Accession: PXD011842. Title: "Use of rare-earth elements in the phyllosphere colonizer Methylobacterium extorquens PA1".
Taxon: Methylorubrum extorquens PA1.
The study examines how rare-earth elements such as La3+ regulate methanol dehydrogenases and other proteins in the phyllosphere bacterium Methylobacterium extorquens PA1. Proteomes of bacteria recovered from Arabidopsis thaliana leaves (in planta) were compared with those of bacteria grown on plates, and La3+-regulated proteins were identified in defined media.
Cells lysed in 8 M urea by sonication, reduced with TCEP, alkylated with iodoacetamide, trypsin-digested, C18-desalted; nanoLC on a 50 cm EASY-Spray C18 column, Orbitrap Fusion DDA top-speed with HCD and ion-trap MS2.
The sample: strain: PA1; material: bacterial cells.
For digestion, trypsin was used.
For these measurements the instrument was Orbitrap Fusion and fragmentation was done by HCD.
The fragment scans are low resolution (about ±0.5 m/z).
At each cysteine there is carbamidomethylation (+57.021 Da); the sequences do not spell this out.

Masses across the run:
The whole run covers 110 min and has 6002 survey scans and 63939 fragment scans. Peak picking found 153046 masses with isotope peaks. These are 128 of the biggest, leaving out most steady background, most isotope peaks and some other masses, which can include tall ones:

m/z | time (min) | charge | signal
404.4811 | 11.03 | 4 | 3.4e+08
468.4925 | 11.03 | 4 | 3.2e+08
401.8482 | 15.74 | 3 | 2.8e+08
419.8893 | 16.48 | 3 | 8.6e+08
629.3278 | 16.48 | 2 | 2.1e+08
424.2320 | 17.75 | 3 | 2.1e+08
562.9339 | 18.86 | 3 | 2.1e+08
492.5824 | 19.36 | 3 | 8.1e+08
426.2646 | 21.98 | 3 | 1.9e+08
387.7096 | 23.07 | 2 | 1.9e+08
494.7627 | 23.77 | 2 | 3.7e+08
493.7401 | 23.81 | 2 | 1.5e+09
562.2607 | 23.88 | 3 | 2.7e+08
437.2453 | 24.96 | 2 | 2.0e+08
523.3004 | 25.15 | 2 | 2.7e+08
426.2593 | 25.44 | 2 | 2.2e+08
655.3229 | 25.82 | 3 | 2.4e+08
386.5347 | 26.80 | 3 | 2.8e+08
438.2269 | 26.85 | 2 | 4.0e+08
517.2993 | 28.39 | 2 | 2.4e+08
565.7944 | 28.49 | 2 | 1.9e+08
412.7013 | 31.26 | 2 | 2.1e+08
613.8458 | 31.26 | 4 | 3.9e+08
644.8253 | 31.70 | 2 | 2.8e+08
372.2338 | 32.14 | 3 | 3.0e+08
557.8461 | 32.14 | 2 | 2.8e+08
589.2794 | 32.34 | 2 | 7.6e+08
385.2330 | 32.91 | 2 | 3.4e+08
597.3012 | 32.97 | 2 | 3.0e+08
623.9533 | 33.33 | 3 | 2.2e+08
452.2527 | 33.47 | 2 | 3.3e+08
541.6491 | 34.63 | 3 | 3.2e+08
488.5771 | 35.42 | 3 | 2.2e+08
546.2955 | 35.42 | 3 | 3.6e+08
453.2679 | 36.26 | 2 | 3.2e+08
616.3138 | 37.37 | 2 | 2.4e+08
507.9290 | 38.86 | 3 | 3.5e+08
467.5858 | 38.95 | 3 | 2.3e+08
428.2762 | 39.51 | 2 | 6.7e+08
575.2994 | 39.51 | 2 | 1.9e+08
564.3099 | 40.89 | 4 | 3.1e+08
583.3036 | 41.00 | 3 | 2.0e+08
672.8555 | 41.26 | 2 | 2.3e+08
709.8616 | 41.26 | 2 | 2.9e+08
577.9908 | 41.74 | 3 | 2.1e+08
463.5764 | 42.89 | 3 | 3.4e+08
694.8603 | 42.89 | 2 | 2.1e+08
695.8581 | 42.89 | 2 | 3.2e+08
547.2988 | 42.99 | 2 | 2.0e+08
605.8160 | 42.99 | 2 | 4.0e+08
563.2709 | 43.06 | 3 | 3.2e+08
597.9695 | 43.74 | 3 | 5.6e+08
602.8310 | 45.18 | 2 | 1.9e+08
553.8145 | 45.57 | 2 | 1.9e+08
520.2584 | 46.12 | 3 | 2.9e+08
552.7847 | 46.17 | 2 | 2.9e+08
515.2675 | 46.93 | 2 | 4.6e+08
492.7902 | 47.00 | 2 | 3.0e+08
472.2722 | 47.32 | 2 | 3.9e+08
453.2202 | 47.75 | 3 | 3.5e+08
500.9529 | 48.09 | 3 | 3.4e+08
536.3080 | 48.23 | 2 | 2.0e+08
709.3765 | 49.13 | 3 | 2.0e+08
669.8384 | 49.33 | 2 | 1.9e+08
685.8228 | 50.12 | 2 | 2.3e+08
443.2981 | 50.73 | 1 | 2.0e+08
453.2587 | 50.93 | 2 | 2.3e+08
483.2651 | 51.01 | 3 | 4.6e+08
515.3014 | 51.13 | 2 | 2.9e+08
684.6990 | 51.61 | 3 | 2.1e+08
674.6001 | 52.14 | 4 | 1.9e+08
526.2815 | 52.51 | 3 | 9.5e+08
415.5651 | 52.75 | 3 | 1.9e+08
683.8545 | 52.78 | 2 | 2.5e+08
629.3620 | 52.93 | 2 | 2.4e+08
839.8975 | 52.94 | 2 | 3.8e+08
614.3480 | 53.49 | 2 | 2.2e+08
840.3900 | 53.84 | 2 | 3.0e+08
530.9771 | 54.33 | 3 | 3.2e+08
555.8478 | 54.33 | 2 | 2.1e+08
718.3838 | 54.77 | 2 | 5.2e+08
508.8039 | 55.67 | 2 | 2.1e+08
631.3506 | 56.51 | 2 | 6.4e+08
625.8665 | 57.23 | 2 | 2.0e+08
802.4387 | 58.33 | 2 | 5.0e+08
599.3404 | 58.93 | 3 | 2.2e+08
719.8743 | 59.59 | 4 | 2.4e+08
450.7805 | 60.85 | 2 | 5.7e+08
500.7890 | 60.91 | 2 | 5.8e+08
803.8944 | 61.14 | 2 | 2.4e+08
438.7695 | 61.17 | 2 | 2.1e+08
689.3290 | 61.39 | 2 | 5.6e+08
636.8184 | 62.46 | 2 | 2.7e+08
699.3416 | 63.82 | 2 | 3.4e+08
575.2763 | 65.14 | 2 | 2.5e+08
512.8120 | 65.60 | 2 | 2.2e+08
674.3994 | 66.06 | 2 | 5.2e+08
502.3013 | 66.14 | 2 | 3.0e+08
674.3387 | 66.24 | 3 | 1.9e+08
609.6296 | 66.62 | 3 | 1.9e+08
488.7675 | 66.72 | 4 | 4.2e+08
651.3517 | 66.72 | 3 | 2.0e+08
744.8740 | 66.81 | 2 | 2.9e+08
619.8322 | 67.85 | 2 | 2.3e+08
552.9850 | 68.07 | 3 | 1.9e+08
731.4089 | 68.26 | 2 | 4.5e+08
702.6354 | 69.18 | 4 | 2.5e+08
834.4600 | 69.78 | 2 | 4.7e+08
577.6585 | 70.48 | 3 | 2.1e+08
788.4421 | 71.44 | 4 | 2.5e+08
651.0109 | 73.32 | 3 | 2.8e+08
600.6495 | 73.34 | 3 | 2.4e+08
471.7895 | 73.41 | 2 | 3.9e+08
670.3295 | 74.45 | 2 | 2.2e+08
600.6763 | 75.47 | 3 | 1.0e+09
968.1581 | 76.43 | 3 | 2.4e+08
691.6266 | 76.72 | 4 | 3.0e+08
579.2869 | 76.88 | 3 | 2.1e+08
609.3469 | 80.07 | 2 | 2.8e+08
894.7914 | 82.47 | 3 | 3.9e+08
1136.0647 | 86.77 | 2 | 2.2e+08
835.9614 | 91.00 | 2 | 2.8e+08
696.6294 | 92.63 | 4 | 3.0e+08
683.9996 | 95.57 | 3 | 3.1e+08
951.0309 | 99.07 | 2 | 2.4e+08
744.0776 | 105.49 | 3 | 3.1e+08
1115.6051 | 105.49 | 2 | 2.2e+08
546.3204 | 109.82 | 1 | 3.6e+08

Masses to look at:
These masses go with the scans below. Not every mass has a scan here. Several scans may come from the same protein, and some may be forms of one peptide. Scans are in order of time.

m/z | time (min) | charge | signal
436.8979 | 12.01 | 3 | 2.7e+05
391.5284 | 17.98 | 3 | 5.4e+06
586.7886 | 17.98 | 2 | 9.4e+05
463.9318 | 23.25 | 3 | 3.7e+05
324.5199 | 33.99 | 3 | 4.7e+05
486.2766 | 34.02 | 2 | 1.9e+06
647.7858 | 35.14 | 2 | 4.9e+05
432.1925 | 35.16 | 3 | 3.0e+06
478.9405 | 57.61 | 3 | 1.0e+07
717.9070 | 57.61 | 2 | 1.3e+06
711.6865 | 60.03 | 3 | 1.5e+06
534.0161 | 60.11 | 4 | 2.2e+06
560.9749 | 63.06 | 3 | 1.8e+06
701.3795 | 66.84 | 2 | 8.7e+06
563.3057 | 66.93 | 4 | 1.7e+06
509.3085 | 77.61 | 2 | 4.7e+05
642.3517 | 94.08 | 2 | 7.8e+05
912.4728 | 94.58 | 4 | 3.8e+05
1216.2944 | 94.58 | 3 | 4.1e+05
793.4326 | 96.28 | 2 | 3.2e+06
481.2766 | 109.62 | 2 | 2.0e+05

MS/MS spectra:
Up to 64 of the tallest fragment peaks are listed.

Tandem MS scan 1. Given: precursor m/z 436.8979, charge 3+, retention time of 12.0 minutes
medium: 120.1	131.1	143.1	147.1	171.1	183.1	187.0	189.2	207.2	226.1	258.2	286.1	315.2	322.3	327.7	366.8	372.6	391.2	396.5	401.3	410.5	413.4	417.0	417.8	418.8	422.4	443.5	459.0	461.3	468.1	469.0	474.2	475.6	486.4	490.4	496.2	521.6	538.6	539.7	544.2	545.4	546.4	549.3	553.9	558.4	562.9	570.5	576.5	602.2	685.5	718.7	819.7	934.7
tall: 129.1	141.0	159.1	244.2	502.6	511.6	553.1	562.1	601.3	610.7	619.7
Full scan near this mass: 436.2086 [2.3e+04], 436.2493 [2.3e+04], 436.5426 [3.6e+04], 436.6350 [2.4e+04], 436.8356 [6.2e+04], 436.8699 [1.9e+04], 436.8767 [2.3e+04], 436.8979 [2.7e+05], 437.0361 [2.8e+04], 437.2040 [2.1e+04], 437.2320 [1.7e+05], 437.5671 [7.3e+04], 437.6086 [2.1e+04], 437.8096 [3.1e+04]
Candidate: ADTSDTFKKAPK
Confidence in the match: 0.99
Close rivals: -
From: Uncharacterized protein (KEC54_01225, A0A2N9AH06, Methylorubrum extorquens)
Assignments:
* 120.1 = F immonium
* 129.1 = y1-H2O
* 147.1 = y1
* 159.1 = a2
* 187.0 = b2
* 226.1 = y2-H2O
* 244.2 = y2
* 315.2 = y3
* 410.5 = y7 2+
* 443.5 = y4
* 468.1 = y8 2+
* 511.6 = y9 2+
* 562.1 = y10 2+
* 619.7 = y11 2+

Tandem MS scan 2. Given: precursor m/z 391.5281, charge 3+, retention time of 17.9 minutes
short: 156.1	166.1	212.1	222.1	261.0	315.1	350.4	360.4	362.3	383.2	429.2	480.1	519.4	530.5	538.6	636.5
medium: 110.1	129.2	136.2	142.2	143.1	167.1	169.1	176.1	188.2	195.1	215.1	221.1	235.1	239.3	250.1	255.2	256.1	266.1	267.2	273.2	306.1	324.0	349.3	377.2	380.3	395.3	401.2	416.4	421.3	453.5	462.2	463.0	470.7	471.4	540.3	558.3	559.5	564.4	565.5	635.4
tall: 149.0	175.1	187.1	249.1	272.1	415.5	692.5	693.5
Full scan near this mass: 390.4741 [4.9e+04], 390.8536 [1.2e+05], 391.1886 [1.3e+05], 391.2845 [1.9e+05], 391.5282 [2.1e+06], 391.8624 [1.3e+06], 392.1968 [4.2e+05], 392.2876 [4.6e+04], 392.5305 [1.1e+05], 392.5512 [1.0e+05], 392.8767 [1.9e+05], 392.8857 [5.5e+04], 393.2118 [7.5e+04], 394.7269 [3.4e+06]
Candidate: TLEHGAYEPR
Confidence in the match: 0.99
Close rivals: -
From: Threonine synthase (BK022_13840, A0A1S1P8E9, Methylorubrum extorquens)
Assignments:
* 110.1 = H immonium
* 136.2 = Y immonium
* 175.1 = y1
* 187.1 = a2
* 215.1 = b2
* 255.2 = y2-NH3
* 272.1 = y2
* 401.2 = y3
* 415.5 = y7 2+
* 564.4 = y4
* 635.4 = y5
* 636.5 = y5 isotope
* 692.5 = y6
* 693.5 = y6 isotope

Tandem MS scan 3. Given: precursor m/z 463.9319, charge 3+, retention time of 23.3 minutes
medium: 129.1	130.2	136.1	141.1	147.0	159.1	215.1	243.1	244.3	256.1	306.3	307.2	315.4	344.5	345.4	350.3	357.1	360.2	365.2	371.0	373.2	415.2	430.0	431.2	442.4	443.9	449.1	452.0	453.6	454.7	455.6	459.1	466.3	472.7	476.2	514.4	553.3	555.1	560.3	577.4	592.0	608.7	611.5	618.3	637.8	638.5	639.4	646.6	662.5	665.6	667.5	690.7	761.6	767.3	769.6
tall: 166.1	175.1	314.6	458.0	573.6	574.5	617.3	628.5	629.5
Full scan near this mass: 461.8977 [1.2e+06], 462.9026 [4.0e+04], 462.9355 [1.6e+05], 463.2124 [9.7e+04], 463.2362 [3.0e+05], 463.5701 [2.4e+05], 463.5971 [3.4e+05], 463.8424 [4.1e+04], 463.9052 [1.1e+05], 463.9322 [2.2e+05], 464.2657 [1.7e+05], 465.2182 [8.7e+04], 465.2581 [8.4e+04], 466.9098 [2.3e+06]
Candidate: RTFATLAPAERR selected as M+1
Confidence in the match: 0.85
Close rivals: -
From: Uncharacterized protein (KEC54_08730, A0AAX3WJ37, Methylorubrum extorquens)
Assignments:
* 166.1 = y2 2+
* 175.1 = y1
* 350.3 = y6 2+
* 430.0 = b8 2+
* 442.4 = y3-H2O
* 577.4 = b5
* 617.3 = y11 2+
* 628.5 = y5
* 761.6 = b7

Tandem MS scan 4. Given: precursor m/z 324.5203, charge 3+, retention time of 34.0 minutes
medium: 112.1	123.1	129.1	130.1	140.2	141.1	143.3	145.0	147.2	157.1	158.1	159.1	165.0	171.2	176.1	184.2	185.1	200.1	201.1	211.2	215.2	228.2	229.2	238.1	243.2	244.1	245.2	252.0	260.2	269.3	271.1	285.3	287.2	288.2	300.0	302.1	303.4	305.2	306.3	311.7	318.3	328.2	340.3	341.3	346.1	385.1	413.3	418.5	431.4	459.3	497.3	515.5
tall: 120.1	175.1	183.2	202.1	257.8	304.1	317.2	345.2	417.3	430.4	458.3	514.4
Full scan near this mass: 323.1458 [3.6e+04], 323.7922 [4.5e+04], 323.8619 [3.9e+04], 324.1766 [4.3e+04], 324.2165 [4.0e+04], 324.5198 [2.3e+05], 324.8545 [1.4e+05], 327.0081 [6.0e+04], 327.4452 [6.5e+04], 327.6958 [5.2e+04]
Candidate: RMGLPIER
Confidence in the match: 0.99
Close rivals: -
From: Threonine synthase (BK022_13840, A0A1S1P8E9, Methylorubrum extorquens)
Assignments:
* 129.1 = a1
* 175.1 = y1
* 257.8 = y4 2+
* 260.2 = a2
* 271.1 = b2-NH3
* 287.2 = y2-NH3
* 288.2 = b2
* 304.1 = y2
* 317.2 = a3
* 328.2 = b3-NH3
* 345.2 = b3
* 417.3 = y3
* 418.5 = y3 isotope
* 458.3 = b4
* 459.3 = b4 isotope
* 514.4 = y4
* 515.5 = y4 isotope

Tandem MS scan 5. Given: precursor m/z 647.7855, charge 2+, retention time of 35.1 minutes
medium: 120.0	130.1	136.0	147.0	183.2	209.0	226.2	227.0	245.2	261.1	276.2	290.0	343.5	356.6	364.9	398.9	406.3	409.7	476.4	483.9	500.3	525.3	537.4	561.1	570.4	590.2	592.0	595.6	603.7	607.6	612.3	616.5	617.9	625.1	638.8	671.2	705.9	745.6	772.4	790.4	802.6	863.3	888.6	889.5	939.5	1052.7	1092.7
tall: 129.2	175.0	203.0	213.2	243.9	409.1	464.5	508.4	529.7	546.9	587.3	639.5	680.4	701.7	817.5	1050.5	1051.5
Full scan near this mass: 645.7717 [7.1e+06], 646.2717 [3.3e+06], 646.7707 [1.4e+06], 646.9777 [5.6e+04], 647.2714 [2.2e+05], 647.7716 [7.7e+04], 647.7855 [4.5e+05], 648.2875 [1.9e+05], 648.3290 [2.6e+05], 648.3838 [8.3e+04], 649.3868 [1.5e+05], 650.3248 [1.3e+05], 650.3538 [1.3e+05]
Candidate: AMFQHGDFADR
Confidence in the match: 0.99
Close rivals: -
From: Threonine synthase (BK022_13840, A0A1S1P8E9, Methylorubrum extorquens)
Assignments:
* 120.0 = F immonium
* 175.0 = y1 or a2
* 203.0 = b2
* 290.0 = y2
* 409.1 = y7 2+
* 508.4 = y4
* 546.9 = y9 2+
* 612.3 = y10 2+
* 638.8 = prec-H2O 2+
* 680.4 = y6
* 817.5 = y7
* 1092.7 = y9

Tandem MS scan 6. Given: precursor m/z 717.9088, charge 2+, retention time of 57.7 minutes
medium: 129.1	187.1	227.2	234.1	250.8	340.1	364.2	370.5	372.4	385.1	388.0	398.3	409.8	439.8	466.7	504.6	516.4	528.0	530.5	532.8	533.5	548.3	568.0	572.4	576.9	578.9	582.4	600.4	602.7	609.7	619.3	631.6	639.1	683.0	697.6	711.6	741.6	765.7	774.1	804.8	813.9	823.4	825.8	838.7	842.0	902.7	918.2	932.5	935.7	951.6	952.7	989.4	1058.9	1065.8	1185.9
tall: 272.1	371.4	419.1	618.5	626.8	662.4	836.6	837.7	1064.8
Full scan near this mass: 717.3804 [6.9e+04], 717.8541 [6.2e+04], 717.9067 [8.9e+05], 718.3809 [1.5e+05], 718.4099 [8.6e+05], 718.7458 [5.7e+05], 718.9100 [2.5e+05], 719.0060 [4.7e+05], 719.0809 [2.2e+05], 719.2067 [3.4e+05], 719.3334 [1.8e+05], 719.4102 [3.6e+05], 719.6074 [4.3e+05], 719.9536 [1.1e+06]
Candidate: TGLVLDPHSAIGVR
Confidence in the match: 0.98
Close rivals: -
From: Threonine synthase (BK022_13840, A0A1S1P8E9, Methylorubrum extorquens)
Assignments:
* 272.1 = b3
* 370.5 = y7 2+
* 371.4 = b4
* 419.1 = y8 2+
* 582.4 = y11 2+ or b6-NH3
* 602.7 = y6
* 639.1 = y12 2+
* 836.6 = y8
* 837.7 = y8 isotope
* 902.7 = b9-H2O
* 951.6 = y9
* 952.7 = y9 isotope
* 1064.8 = y10
* 1065.8 = y10 isotope

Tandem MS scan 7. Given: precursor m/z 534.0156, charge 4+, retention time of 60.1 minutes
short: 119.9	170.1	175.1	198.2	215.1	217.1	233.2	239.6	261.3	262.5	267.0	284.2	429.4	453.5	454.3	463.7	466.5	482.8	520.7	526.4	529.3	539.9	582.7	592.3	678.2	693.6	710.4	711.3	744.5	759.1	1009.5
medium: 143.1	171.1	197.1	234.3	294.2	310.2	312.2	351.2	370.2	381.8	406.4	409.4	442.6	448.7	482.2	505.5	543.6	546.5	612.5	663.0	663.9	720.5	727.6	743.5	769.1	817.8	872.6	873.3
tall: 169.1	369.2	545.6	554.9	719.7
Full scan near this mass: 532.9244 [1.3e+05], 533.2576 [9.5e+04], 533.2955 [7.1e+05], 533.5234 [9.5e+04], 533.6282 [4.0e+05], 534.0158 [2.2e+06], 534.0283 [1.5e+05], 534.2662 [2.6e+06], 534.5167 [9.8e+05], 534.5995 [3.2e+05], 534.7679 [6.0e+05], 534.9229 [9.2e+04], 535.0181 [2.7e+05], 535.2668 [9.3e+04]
Candidate: ESLGLPVLTDVHEAEHCAR
Confidence in the match: 0.99
Close rivals: -
From: 2-dehydro-3-deoxyphosphooctonate aldolase (kdsA, A0A2N9AR32, Methylorubrum extorquens)
Assignments:
* 312.2 = b3-H2O
* 369.2 = b4-H2O
* 370.2 = b4-H2O isotope
* 406.4 = y3
* 505.5 = y8 2+
* 545.6 = y14 3+
* 554.9 = y9 2+
* 612.5 = y10 2+
* 663.0 = y11 2+
* 719.7 = y12 2+
* 743.5 = y6
* 744.5 = y6 isotope
* 769.1 = y13 2+
* 817.8 = y14 2+
* 872.6 = y7
* 1009.5 = y8

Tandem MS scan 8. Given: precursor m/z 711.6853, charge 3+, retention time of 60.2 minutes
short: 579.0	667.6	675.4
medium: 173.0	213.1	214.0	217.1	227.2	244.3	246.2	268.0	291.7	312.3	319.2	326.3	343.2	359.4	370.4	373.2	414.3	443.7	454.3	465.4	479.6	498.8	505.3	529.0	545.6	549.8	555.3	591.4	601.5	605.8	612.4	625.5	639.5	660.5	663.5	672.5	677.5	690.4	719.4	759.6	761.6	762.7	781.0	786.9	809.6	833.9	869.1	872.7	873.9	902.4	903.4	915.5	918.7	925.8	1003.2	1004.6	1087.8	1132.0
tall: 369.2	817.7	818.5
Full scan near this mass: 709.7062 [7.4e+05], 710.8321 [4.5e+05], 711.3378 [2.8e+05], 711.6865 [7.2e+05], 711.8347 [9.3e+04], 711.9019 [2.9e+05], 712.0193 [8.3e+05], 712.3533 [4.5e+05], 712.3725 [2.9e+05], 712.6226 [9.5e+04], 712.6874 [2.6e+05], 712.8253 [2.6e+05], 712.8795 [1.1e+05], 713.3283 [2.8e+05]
Same neutral mass as scan 7, at another charge and at about the same time. Shared peaks include scan 7's y10 2+, y12 2+ and y14 2+.
Candidate: ESLGLPVLTDVHEAEHCAR
Confidence in the match: 0.99
Close rivals: -
From: 2-dehydro-3-deoxyphosphooctonate aldolase (kdsA, A0A2N9AR32, Methylorubrum extorquens)
Assignments:
* 217.1 = b2
* 246.2 = y2
* 312.3 = b3-H2O
* 369.2 = b4-H2O
* 370.4 = b4-H2O isotope
* 545.6 = y14 3+ or y9-H2O 2+
* 612.4 = y10 2+
* 672.5 = y5
* 719.4 = y12 2+
* 809.6 = b8
* 817.7 = y14 2+
* 873.9 = y15 2+
* 902.4 = y16 2+

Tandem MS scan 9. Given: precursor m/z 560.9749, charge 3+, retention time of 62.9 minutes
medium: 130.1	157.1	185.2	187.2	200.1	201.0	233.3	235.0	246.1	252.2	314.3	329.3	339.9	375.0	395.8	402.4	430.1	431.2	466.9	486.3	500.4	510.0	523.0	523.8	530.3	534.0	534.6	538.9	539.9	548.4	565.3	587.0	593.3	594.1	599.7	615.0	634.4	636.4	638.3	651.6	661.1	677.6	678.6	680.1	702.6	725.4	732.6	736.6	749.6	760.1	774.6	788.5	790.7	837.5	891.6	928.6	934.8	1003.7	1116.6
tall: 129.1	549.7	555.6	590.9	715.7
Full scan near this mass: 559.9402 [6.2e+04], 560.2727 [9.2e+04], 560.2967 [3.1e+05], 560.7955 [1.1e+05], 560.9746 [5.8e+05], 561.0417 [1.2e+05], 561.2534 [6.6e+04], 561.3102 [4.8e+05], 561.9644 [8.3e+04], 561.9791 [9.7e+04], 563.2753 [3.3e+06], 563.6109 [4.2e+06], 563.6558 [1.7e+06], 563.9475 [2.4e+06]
Candidate: NHALEIAAALKEMAAK
Confidence in the match: 0.99
Close rivals: -
From: 2-dehydro-3-deoxyphosphooctonate aldolase (kdsA, A0A2N9AR32, Methylorubrum extorquens)
Assignments:
* 129.1 = y1-H2O
* 252.2 = b2
* 466.9 = y9 2+
* 548.4 = b5-NH3
* 565.3 = b5
* 677.6 = y6
* 678.6 = b6
* 680.1 = y13 2+
* 715.7 = y14 2+
* 732.6 = b14 2+ or b7-NH3
* 749.6 = b7
* 790.7 = y7
* 891.6 = b9
* 1003.7 = y10
* 1116.6 = y11

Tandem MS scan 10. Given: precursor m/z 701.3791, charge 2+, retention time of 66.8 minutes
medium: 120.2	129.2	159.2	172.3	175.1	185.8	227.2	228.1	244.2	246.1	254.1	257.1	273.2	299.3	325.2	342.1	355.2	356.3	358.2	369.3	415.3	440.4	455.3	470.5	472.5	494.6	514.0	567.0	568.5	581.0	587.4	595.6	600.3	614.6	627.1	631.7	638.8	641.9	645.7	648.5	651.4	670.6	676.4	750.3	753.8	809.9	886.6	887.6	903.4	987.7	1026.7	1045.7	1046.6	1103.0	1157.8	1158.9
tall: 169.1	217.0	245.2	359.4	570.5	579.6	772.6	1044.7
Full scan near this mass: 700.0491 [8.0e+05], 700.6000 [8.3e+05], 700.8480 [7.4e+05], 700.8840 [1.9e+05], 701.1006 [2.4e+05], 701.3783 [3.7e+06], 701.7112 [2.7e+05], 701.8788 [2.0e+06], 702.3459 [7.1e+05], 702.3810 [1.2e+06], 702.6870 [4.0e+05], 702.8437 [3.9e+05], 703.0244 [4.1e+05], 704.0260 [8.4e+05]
Candidate: LMIGTNANDILAR
Confidence in the match: 0.99
Close rivals: -
From: Threonine synthase (BK022_13840, A0A1S1P8E9, Methylorubrum extorquens)
Assignments:
* 175.1 = y1
* 217.0 = a2
* 227.2 = b2-H2O
* 245.2 = b2
* 358.2 = b3
* 359.4 = y3
* 415.3 = b4
* 455.3 = y4-NH3
* 472.5 = y4
* 494.6 = y9 2+
* 570.5 = y11-H2O 2+ or y5-NH3
* 579.6 = y11 2+
* 587.4 = y5
* 772.6 = y7
* 886.6 = y8
* 887.6 = y8 isotope
* 987.7 = y9
* 1044.7 = y10
* 1045.7 = y10 isotope
* 1157.8 = y11
* 1158.9 = y11 isotope

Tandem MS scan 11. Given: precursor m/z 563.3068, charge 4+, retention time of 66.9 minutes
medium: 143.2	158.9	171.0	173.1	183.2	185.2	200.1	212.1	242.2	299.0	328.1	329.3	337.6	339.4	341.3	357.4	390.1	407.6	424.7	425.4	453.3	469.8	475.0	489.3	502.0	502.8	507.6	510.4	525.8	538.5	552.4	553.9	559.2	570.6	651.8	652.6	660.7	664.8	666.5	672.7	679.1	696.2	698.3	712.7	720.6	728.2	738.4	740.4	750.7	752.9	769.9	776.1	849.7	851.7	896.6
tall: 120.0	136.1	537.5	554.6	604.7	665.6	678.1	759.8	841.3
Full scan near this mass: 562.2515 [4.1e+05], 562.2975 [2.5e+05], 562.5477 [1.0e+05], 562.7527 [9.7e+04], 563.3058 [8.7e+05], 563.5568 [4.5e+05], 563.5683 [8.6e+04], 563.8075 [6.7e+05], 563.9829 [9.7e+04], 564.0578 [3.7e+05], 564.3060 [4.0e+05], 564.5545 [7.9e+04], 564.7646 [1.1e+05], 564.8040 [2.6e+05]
Candidate: VAAQTVYYFTSAVALGAPHRK
Confidence in the match: 0.99
Close rivals: -
From: Threonine synthase (BK022_13840, A0A1S1P8E9, Methylorubrum extorquens)
Assignments:
* 120.0 = F immonium
* 136.1 = Y immonium
* 143.2 = a2
* 171.0 = b2
* 242.2 = b3
* 453.3 = b5-H2O
* 475.0 = y9 2+
* 510.4 = y10 2+
* 537.5 = y4
* 552.4 = b6-H2O
* 553.9 = y11 2+
* 604.7 = y12 2+
* 651.8 = b12 2+
* 665.6 = y6
* 666.5 = y6 isotope
* 678.1 = y13 2+
* 759.8 = y14 2+
* 841.3 = y15 2+
* 849.7 = y8

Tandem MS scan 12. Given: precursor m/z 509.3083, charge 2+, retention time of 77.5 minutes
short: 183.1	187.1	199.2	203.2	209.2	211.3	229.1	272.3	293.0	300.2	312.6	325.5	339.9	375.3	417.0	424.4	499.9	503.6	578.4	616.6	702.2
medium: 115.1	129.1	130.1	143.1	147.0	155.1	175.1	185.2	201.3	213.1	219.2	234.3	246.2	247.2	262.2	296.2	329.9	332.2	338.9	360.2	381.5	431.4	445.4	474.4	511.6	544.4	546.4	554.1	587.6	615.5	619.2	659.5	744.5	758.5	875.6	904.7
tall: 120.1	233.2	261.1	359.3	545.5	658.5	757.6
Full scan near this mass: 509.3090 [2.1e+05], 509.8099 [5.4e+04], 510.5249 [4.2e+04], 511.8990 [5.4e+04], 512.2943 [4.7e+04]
Candidate: LFVLADLAR
Confidence in the match: 0.99
Close rivals: -
From: Polysaccharide biosynthesis enzyme WcbI domain-containing protein (BK022_00500, A0A1S1PAU5, Methylorubrum extorquens)
Assignments:
* 120.1 = F immonium
* 175.1 = y1
* 233.2 = a2
* 246.2 = y2
* 261.1 = b2
* 329.9 = y6 2+
* 332.2 = a3
* 359.3 = y3
* 445.4 = a4
* 474.4 = y4
* 544.4 = b5
* 545.5 = y5
* 546.4 = y5 isotope
* 658.5 = y6
* 744.5 = a7
* 757.6 = y7
* 758.5 = y7 isotope
* 904.7 = y8

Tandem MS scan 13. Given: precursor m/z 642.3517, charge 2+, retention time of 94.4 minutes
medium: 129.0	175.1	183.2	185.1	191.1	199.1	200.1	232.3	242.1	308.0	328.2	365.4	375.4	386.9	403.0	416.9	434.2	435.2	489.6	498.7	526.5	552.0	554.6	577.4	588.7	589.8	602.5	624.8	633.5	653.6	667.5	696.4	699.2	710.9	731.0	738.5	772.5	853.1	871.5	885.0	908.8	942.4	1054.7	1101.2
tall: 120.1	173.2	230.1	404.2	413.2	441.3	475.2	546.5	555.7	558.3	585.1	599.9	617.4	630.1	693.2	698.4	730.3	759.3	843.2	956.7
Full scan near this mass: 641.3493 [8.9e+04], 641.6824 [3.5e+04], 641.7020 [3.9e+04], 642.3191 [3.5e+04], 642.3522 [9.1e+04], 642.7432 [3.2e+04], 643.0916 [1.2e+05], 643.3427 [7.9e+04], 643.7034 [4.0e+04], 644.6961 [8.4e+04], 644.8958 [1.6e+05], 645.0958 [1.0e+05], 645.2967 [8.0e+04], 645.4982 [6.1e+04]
Candidate: [-17.0265]-QTDLLLAAAATGR
Confidence in the match: 0.99
Close rivals: -
From: 2-dehydro-3-deoxyphosphooctonate aldolase (kdsA, A0A2N9AR32, Methylorubrum extorquens)
Assignments:
* 175.1 = y1
* 185.1 = a2
* 232.3 = y2
* 328.2 = b3
* 404.2 = y4
* 441.3 = b4
* 475.2 = y5
* 546.5 = y6
* 617.4 = y7
* 633.5 = prec-H2O 2+
* 667.5 = b6
* 730.3 = y8
* 738.5 = b7
* 843.2 = y9
* 956.7 = y10

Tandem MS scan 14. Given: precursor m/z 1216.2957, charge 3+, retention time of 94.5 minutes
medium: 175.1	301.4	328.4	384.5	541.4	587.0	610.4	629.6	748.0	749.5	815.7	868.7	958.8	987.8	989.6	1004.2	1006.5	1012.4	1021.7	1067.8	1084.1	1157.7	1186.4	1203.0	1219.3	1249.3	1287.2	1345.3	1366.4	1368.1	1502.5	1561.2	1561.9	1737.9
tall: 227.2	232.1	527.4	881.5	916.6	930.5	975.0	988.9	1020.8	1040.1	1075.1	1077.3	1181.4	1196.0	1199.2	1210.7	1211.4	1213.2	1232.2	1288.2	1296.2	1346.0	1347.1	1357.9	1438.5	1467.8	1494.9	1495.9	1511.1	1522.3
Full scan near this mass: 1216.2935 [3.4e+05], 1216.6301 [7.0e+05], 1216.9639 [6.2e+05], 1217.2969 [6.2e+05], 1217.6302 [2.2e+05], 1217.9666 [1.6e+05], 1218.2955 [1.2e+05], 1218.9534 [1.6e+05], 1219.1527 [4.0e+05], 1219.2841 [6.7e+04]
Candidate: PETAQTSGSVVQTGGVAFANHLPLALIAGPCQLEGR
Confidence in the match: 0.90
Close rivals: -
From: 2-dehydro-3-deoxyphosphooctonate aldolase (kdsA, A0A2N9AR32, Methylorubrum extorquens)
Assignments:
* 175.1 = y1
* 227.2 = b2
* 232.1 = y2
* 328.4 = b3
* 527.4 = b5
* 610.4 = b6-H2O
* 748.0 = y14 2+
* 916.6 = y8
* 987.8 = y9
* 1020.8 = b21 2+
* 1075.1 = y20 2+
* 1077.3 = b22 2+
* 1157.7 = a12
* 1181.4 = y23 2+
* 1210.7 = prec-H2O 3+
* 1296.2 = y25 2+
* 1345.3 = y26 2+
* 1366.4 = b28 2+
* 1438.5 = y28 2+
* 1494.9 = y14
* 1561.2 = y31 2+

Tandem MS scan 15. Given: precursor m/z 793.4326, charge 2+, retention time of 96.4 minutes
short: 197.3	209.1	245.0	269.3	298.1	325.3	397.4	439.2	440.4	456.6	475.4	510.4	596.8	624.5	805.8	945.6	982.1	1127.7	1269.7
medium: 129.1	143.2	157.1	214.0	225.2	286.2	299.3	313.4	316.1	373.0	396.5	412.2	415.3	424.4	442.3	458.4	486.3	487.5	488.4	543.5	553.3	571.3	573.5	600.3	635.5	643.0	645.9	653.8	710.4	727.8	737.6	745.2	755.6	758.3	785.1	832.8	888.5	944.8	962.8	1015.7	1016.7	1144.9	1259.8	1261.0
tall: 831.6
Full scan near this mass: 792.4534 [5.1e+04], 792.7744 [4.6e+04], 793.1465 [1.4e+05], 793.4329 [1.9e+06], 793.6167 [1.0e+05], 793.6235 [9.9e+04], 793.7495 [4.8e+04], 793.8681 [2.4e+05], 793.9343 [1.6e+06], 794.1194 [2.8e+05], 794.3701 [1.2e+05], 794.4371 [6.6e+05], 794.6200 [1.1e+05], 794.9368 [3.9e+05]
Candidate: GVGLDEALPVFAEIR
Confidence in the match: 0.99
Close rivals: -
From: 2-dehydro-3-deoxyphosphooctonate aldolase (kdsA, A0A2N9AR32, Methylorubrum extorquens)
Assignments:
* 129.1 = a2
* 299.3 = a4
* 424.4 = b5-H2O
* 442.3 = b5
* 488.4 = y4
* 543.5 = a6
* 553.3 = b6-H2O
* 571.3 = b6
* 624.5 = b7-H2O
* 635.5 = y5
* 737.6 = b8-H2O
* 755.6 = b8
* 831.6 = y7
* 832.8 = y7 isotope
* 944.8 = y8
* 945.6 = y8 isotope
* 1015.7 = y9
* 1016.7 = y9 isotope
* 1127.7 = y10-NH3
* 1144.9 = y10
* 1259.8 = y11
* 1261.0 = y11 isotope

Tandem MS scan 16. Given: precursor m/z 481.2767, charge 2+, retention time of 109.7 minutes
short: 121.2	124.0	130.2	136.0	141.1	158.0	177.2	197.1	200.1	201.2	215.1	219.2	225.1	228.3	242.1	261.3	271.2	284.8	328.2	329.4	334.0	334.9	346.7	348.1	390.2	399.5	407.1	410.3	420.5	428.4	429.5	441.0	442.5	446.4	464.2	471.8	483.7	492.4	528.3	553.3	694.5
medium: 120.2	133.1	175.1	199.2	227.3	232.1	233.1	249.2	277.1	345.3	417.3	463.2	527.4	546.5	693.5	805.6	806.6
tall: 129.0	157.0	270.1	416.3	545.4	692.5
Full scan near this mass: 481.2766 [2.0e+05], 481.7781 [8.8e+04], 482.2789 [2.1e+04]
Candidate: [+43.0058]-LLFEALGR
Confidence in the match: 0.90
Close rivals: -
From: Threonine synthase (BK022_13840, A0A1S1P8E9, Methylorubrum extorquens)
Assignments:
* 120.2 = F immonium
* 129.0 = a1
* 157.0 = b1
* 175.1 = y1
* 232.1 = y2
* 270.1 = b2
* 345.3 = y3
* 416.3 = y4
* 527.4 = y5-H2O
* 545.4 = y5
* 692.5 = y6
* 693.5 = y6 isotope
* 805.6 = y7
* 806.6 = y7 isotope

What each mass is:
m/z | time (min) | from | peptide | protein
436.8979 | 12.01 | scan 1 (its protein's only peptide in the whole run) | ADTSDTFKKAPK | Uncharacterized protein (A0A2N9AH06) (rests on one peptide)
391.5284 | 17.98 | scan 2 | TLEHGAYEPR | Threonine synthase (A0A1S1P8E9)
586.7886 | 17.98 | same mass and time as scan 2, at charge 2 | TLEHGAYEPR | Threonine synthase (A0A1S1P8E9)
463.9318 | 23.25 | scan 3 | RTFATLAPAERR selected as M+1 | Uncharacterized protein (A0AAX3WJ37)
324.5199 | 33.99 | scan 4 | RMGLPIER | Threonine synthase (A0A1S1P8E9)
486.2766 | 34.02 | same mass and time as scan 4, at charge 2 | RMGLPIER | Threonine synthase (A0A1S1P8E9)
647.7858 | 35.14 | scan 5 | AMFQHGDFADR | Threonine synthase (A0A1S1P8E9)
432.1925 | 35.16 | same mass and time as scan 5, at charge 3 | AMFQHGDFADR | Threonine synthase (A0A1S1P8E9)
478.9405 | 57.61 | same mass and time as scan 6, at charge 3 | TGLVLDPHSAIGVR | Threonine synthase (A0A1S1P8E9)
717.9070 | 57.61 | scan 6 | TGLVLDPHSAIGVR | Threonine synthase (A0A1S1P8E9)
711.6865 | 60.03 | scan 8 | ESLGLPVLTDVHEAEHCAR | kdsA
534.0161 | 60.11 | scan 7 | ESLGLPVLTDVHEAEHCAR | kdsA
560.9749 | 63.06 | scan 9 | NHALEIAAALKEMAAK | kdsA
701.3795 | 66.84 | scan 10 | LMIGTNANDILAR | Threonine synthase (A0A1S1P8E9)
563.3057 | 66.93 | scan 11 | VAAQTVYYFTSAVALGAPHRK | Threonine synthase (A0A1S1P8E9)
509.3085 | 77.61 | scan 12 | LFVLADLAR | Polysaccharide biosynthesis enzyme WcbI domain-containing protein (A0A1S1PAU5)
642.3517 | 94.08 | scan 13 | [-17.0265]-QTDLLLAAAATGR | kdsA
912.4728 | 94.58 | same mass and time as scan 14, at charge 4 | PETAQTSGSVVQTGGVAFANHLPLALIAGPCQLEGR | kdsA
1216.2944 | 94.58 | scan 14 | PETAQTSGSVVQTGGVAFANHLPLALIAGPCQLEGR | kdsA
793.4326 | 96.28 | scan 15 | GVGLDEALPVFAEIR | kdsA
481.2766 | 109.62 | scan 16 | [+43.0058]-LLFEALGR | Threonine synthase (A0A1S1P8E9)

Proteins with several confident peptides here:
- Scans 2, 4, 5, 6, 10, 11 and 16: 7 peptides of Threonine synthase (BK022_13840, A0A1S1P8E9, Methylorubrum extorquens). These scans cover residues 203-213, 227-247, 268-298, 319-326 and 379-392 of its 470 residues.
- Scans 7, 8, 9, 13, 14 and 15: 5 peptides of 2-dehydro-3-deoxyphosphooctonate aldolase (kdsA, A0A2N9AR32, Methylorubrum extorquens). These scans cover residues 2-53, 77-110 and 127-139 of its 312 residues.